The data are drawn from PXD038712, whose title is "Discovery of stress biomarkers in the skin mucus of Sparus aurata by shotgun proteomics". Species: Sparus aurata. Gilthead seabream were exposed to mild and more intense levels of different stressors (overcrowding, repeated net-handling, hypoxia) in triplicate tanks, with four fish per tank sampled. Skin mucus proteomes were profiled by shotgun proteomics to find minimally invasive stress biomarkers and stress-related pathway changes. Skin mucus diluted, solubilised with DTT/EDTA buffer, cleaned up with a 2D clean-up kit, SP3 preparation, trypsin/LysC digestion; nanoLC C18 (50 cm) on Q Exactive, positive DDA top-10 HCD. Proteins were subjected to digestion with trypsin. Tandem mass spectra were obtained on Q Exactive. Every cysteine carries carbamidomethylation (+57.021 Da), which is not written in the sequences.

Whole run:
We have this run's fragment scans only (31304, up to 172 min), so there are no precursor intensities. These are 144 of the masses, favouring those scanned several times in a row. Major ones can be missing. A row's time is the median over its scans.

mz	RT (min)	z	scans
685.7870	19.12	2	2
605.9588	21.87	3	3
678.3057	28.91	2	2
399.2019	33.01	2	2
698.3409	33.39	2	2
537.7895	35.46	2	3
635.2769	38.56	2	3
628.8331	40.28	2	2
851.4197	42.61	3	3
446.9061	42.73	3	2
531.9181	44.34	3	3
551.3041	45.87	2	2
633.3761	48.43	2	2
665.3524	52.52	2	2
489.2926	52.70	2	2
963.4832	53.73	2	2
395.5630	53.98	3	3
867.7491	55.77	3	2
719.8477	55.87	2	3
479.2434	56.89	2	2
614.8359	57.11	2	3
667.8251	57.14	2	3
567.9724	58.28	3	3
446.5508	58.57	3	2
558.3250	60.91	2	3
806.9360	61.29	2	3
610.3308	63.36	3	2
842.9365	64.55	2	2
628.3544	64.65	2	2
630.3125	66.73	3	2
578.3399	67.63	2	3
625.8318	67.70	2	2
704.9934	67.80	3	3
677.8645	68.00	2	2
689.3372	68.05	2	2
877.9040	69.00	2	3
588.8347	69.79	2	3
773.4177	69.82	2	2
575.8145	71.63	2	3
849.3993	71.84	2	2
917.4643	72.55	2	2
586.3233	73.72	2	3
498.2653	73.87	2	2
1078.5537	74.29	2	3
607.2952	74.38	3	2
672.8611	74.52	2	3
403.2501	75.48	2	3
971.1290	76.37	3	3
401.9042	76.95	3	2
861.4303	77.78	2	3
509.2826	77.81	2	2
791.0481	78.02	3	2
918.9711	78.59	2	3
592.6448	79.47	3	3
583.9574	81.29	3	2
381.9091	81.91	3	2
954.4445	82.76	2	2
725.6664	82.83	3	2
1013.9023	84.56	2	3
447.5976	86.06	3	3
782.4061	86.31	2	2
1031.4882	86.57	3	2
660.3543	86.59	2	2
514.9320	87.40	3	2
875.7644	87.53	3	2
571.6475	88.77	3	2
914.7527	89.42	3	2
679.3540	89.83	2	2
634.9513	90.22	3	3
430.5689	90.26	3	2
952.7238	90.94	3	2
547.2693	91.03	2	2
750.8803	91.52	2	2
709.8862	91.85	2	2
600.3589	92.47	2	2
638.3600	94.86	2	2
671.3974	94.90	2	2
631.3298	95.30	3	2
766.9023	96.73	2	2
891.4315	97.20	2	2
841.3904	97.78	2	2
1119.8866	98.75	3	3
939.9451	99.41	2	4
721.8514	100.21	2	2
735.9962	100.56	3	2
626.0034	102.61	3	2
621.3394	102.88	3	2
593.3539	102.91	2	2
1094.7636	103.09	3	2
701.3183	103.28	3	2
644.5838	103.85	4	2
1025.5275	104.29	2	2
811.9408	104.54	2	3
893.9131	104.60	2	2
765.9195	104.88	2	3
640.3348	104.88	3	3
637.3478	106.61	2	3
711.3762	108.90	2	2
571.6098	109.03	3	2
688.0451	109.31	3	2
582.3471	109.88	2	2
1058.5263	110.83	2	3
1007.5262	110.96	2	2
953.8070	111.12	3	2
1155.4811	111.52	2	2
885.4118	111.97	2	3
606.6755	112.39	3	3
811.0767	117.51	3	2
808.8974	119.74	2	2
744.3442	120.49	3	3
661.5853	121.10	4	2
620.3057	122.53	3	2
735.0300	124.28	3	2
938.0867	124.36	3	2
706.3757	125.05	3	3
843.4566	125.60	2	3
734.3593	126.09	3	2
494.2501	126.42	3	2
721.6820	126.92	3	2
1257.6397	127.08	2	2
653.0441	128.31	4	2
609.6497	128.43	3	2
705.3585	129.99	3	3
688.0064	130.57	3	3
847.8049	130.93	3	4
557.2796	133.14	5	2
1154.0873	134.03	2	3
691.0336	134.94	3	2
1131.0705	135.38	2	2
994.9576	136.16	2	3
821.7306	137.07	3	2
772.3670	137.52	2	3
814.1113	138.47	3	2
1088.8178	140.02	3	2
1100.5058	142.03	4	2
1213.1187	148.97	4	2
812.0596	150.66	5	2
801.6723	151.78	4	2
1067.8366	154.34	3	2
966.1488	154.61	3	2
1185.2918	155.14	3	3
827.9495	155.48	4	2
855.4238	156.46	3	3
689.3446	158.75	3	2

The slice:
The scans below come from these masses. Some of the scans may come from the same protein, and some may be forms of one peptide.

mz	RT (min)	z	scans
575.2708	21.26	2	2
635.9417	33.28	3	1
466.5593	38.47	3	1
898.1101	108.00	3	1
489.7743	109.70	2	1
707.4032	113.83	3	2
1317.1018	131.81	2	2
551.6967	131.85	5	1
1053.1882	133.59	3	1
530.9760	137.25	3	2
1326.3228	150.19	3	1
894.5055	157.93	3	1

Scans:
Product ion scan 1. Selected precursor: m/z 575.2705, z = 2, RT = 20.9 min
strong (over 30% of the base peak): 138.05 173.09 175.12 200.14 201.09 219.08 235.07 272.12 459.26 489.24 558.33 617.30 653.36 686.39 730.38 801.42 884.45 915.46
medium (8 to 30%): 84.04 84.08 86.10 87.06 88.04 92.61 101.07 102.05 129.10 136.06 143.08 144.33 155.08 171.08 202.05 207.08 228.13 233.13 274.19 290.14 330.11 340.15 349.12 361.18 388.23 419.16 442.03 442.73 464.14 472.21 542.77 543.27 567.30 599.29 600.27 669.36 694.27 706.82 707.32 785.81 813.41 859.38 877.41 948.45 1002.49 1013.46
Likeliest peptide: M[Oxidation]SNDQVANVR (confidence 0.99)
Peak identities: 175.12 is y1, 274.19 is y2, 388.23 is y3, 459.26 is y4, 558.33 is y5, 686.39 is y6, 801.42 is y7, 915.46 is y8, 1002.49 is y9, 235.07 is b2, 349.12 is b3, 464.14 is b4, 669.36 is y6-NH3, 171.08 is b2-CH4SO, 207.08 is a2, 543.27 is precursor-CH4SO++, 84.04 is Q-NH3 immonium, 87.06 is N immonium, 88.04 is D immonium, 101.07 is Q immonium

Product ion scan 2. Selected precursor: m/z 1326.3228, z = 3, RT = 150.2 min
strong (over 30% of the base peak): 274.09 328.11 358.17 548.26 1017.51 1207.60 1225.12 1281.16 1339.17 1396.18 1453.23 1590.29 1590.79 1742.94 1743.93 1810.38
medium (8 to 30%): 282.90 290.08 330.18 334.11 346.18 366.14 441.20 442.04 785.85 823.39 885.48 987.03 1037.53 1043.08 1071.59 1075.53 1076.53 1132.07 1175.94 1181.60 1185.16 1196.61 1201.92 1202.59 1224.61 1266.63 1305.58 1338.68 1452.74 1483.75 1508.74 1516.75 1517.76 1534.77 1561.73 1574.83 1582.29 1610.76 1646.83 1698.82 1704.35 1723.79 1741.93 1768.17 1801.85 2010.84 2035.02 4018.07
Likeliest peptide: NSGVPDDIFQLDDLSVLDLSYNQLSEIPRDLENSR (confidence 0.90)
Peak identities: 1017.51 is y17++, 1224.61 is y21++, 1281.16 is y22++, 1338.68 is y23++, 1396.18 is y24++, 1452.74 is y25++, 1516.75 is y26++, 1590.29 is y27++, 1646.83 is y28++, 1704.35 is y29++, 1810.38 is y31++, 358.17 is b4, 330.18 is a4, 328.11 is int(PDD), 441.20 is int(PDDI), 1225.12 is y21++ isotope, 1339.17 is y23++ isotope, 1590.79 is y27++ isotope

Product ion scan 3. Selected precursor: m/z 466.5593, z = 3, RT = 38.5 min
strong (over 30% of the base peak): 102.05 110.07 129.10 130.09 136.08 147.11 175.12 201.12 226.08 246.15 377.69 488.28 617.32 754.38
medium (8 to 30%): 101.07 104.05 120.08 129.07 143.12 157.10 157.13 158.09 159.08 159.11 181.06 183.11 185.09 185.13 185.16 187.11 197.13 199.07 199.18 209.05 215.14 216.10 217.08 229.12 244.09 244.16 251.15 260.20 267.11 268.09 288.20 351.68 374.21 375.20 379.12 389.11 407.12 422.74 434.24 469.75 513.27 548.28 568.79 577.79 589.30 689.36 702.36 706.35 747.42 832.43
Likeliest peptide: ENESALHEIEAR (confidence 0.99)
Peak identities: 175.12 is y1, 246.15 is y2, 375.20 is y3, 488.28 is y4, 617.32 is y5, 754.38 is y6, 377.69 is y6++, 434.24 is y7++, 469.75 is y8++, 513.27 is y9++, 577.79 is y10++, 244.09 is b2, 158.09 is y1-NH3, 568.79 is y10-H2O++, 226.08 is b2-H2O, 102.05 is a1, 216.10 is a2, 157.13 is int(AL-CO), 159.08 is int(SA), 185.13 is int(AL), 199.07 is int(ES-H2O), 217.08 is int(ES), 251.15 is int(LH), 267.11 is int(HE), 110.07 is H immonium

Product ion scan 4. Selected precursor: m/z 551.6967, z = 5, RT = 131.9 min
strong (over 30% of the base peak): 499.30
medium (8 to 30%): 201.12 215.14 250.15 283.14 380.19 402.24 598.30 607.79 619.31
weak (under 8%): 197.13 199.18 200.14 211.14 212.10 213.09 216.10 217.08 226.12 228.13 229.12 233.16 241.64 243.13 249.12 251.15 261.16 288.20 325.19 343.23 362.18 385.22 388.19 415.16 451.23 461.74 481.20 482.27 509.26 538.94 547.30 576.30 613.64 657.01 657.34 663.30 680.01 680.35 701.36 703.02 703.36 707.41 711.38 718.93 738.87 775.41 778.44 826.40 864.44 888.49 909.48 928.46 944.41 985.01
Likeliest peptide: LEHLSVSHNSLTTLHGELSSLPNLR (confidence 0.90)
Peak identities: 288.20 is y2, 402.24 is y3, 499.30 is y4, 250.15 is y4++, 243.13 is b2, 380.19 is b3, 509.26 is b9++, 576.30 is b16+++, 928.46 is b17++, 619.31 is b17+++, 985.01 is b18++, 657.01 is b18+++, 385.22 is y3-NH3, 482.27 is y4-NH3, 241.64 is y4-NH3++, 362.18 is b3-H2O, 701.36 is b13-H2O++, 215.14 is a2, 200.14 is int(NL-CO), 201.12 is int(LS), 211.14 is int(LP), 212.10 is int(PN), 228.13 is int(NL), 251.15 is int(HL), 325.19 is int(LPN), 657.34 is b18+++ isotope

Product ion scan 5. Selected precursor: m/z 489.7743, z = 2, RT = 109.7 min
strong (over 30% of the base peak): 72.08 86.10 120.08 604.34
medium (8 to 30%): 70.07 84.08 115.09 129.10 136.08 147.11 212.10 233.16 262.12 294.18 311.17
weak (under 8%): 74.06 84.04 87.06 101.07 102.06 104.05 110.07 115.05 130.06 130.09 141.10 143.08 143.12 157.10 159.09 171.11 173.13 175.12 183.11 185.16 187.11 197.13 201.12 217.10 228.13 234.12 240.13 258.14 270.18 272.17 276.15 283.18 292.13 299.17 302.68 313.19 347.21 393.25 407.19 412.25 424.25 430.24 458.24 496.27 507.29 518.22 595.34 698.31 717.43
Likeliest peptide: GGFLPNVFK (confidence 0.99)
Peak identities: 147.11 is y1, 294.18 is y2, 393.25 is y3, 507.29 is y4, 604.34 is y5, 302.68 is y5++, 717.43 is y6, 115.05 is b2, 262.12 is b3, 129.10 is y1-H2O, 130.09 is y1-NH3, 87.06 is a2, 234.12 is a3, 212.10 is int(PN), 311.17 is int(PNV), 424.25 is int(LPNV), 458.24 is int(PNVF), 70.07 is P immonium, 72.08 is V immonium, 84.08 is K-NH3 immonium, 86.10 is L/I immonium, 120.08 is F immonium

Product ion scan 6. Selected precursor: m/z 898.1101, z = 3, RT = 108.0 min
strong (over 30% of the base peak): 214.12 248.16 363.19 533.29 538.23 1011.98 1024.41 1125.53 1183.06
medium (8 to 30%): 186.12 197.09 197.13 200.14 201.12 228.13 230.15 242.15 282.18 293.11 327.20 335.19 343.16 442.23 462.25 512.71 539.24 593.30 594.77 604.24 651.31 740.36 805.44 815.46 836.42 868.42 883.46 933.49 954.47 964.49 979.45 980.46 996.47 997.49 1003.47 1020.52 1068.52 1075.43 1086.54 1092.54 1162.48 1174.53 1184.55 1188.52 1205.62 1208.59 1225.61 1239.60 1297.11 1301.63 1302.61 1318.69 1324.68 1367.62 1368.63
Likeliest peptide: unknown

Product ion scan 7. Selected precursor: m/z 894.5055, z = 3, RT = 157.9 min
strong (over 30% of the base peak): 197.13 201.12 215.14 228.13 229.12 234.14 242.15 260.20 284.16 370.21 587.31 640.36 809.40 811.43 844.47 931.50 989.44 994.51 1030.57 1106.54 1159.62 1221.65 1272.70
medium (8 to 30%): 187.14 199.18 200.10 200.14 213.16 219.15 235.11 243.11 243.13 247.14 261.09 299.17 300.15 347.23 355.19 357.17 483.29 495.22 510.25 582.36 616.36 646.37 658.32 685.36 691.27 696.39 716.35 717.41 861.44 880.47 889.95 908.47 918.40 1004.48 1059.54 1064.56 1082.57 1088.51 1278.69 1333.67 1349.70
Likeliest peptide: IQQLVNDIASLTLLEVSDLNELLK (confidence 0.99)
Peak identities: 260.20 is y2, 187.14 is y3++, 616.36 is y5, 844.47 is y7, 931.50 is y8, 1030.57 is y9, 1159.62 is y10, 1272.70 is y11, 242.15 is b2, 370.21 is b3, 483.29 is b4, 582.36 is b5, 696.39 is b6, 811.43 is b7, 1082.57 is b10, 1064.56 is b10-H2O, 1278.69 is b12-H2O, 300.15 is int(DIA), 357.17 is int(LNE)

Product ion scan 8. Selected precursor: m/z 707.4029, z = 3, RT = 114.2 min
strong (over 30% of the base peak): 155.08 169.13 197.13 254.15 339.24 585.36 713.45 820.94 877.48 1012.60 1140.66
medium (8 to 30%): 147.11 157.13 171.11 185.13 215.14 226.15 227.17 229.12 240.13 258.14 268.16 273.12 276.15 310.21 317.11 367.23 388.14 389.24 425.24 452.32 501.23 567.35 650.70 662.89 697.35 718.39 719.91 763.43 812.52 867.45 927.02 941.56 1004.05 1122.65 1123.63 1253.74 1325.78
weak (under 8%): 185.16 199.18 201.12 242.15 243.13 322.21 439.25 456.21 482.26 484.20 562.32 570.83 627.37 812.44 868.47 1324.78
Likeliest peptide: IGPVLDSNALQAEVKPVLEK (confidence 0.99)
Peak identities: 147.11 is y1, 276.15 is y2, 389.24 is y3, 585.36 is y5, 713.45 is y6, 812.52 is y7, 941.56 is y8, 1012.60 is y9, 1140.66 is y10, 570.83 is y10++, 1253.74 is y11, 627.37 is y11++, 1324.78 is y12, 662.89 is y12++, 719.91 is y13++, 763.43 is y14++, 820.94 is y15++, 877.48 is y16++, 927.02 is y17++, 650.70 is y18+++, 1004.05 is y19++, 171.11 is b2, 268.16 is b3, 367.23 is b4, 867.45 is b9, 258.14 is y2-H2O, 567.35 is y5-H2O, 1122.65 is y10-H2O, 1123.63 is y10-NH3, 562.32 is y10-NH3++, 868.47 is y16-H2O++, 339.24 is a4, 155.08 is int(GP), 157.13 is int(AL-CO), 169.13 is int(PV-CO), 185.13 is int(AL), 197.13 is int(PV), 201.12 is int(LD-CO), 215.14 is int(LE-CO), 226.15 is int(KP), 229.12 is int(LD), 242.15 is int(LQ), 243.13 is int(LE), 254.15 is int(GPV), 273.12 is int(SNA), 310.21 is int(PVL), 317.11 is int(DSN), 388.14 is int(DSNA), 425.24 is int(PVLD), 439.25 is int(PVLE), 1325.78 is y12 isotope

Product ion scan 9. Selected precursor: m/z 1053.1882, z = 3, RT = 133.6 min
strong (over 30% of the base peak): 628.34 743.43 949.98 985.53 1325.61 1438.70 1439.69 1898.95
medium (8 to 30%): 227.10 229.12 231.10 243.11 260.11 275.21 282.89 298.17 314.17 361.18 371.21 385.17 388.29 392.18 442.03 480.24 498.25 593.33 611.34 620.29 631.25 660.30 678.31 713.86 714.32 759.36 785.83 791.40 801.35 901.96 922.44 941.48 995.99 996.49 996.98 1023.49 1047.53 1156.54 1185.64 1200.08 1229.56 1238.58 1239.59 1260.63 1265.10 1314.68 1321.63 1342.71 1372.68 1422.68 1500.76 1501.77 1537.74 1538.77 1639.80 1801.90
Likeliest peptide: AEITTIMQNQEPPGFWESLGGQPEEIKK (confidence 0.90)
Peak identities: 275.21 is y2, 388.29 is y3, 743.43 is y6, 985.53 is y9, 1185.64 is y11, 593.33 is y11++, 1314.68 is y12, 1500.76 is y13, 1801.90 is y16, 1898.95 is y17, 949.98 is y17++, 1265.10 is y22++, 1321.63 is y23++, 1422.68 is y25++, 314.17 is b3, 498.25 is b5-H2O, 611.34 is b6-H2O, 243.11 is int(GGQ), 714.32 is int(PPGFWE), 1501.77 is y13 isotope

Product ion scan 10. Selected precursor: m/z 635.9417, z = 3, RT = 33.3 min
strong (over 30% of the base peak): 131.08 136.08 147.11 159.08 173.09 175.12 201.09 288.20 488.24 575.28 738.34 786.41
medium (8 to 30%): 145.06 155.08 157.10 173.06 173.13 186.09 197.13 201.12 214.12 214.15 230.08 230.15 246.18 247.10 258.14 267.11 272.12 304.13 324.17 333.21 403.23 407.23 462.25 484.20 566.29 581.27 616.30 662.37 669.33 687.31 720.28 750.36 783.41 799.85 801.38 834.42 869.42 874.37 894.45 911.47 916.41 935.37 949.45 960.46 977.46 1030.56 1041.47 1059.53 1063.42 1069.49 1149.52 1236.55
Likeliest peptide: SAMENHSAEDGDSLESVK (confidence 0.99)
Peak identities: 147.11 is y1, 246.18 is y2, 333.21 is y3, 462.25 is y4, 662.37 is y6, 834.42 is y8, 949.45 is y9, 1149.52 is y11, 1236.55 is y12, 687.31 is y13++, 874.37 is y16++, 159.08 is b2, 799.85 is y15-H2O++, 131.08 is a2

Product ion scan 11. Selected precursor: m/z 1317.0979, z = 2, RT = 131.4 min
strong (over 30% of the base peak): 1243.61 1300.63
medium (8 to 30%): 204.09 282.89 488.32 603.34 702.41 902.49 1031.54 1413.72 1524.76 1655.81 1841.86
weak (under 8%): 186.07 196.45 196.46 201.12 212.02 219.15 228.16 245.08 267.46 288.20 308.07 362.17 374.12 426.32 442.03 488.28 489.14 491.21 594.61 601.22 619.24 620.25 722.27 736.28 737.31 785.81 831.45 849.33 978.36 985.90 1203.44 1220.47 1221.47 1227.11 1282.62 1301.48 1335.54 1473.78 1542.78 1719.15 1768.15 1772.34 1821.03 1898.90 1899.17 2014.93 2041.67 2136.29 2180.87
Likeliest peptide: none found

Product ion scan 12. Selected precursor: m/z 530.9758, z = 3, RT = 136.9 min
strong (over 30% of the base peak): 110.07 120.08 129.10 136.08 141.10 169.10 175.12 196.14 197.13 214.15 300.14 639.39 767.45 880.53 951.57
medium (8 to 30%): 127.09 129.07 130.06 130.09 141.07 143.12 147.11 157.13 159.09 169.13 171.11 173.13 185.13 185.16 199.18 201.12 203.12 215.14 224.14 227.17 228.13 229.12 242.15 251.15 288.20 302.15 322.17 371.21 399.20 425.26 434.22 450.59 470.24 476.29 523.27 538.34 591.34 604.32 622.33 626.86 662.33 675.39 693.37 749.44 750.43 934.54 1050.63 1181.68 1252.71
Likeliest peptide: QLPAMVALQTLHLR (confidence 0.99)
Peak identities: 175.12 is y1, 288.20 is y2, 425.26 is y3, 538.34 is y4, 639.39 is y5, 767.45 is y6, 880.53 is y7, 951.57 is y8, 476.29 is y8++, 1050.63 is y9, 1181.68 is y10, 591.34 is y10++, 1252.71 is y11, 626.86 is y11++, 675.39 is y12++, 450.59 is y12+++, 242.15 is b2, 749.44 is y6-H2O, 750.43 is y6-NH3, 934.54 is y8-NH3, 224.14 is b2-H2O, 322.17 is b3-NH3, 523.27 is b5-H2O, 622.33 is b6-H2O, 693.37 is b7-H2O, 214.15 is a2, 141.10 is int(PA-CO), 143.12 is int(VA-CO), 157.13 is int(AL-CO), 169.10 is int(PA), 171.11 is int(VA), 185.13 is int(AL), 197.13 is int(TL-H2O), 215.14 is int(TL), 251.15 is int(LH), 300.14 is int(PAM), 302.15 is int(AMV), 399.20 is int(PAMV), 470.24 is int(PAMVA), 110.07 is H immonium

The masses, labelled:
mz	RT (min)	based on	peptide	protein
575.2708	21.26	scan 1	M[Oxidation]SNDQVANVR	PPP2R1B
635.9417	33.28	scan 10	SAMENHSAEDGDSLESVK	GOLGA4
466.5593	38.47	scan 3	ENESALHEIEAR	GOLGA4
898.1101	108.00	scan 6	no label	-
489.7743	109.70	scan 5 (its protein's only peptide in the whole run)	GGFLPNVFK	si:ch211-175m2.5 (rests on one peptide)
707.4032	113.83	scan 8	IGPVLDSNALQAEVKPVLEK	PPP2R1B
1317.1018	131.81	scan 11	no label	-
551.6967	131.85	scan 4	LEHLSVSHNSLTTLHGELSSLPNLR	FLII
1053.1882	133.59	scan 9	AEITTIMQNQEPPGFWESLGGQPEEIKK	FLII
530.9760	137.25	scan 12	QLPAMVALQTLHLR	FLII
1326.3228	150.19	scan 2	NSGVPDDIFQLDDLSVLDLSYNQLSEIPRDLENSR	FLII
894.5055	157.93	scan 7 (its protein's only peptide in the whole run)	IQQLVNDIASLTLLEVSDLNELLK	MRPL12 (rests on one peptide)

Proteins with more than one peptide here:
- Scans 1 and 8: 2 peptides of Protein phosphatase 2, regulatory subunit A, beta b (PPP2R1B, A0A671WJ40). These scans cover residues 528-537 and 547-566 of its 589 residues.
- Scans 2, 4, 9 and 12: 4 peptides of Protein flightless-1 homolog (FLII, A0A671WMV3). These scans cover residues 58-82, 93-127, 193-206 and 748-775 of its 1340 residues.
- Scans 3 and 10: 2 peptides of Golgin A4 (GOLGA4, A0A671YR02). These scans cover residues 1668-1679 and 1740-1757 of its 2044 residues.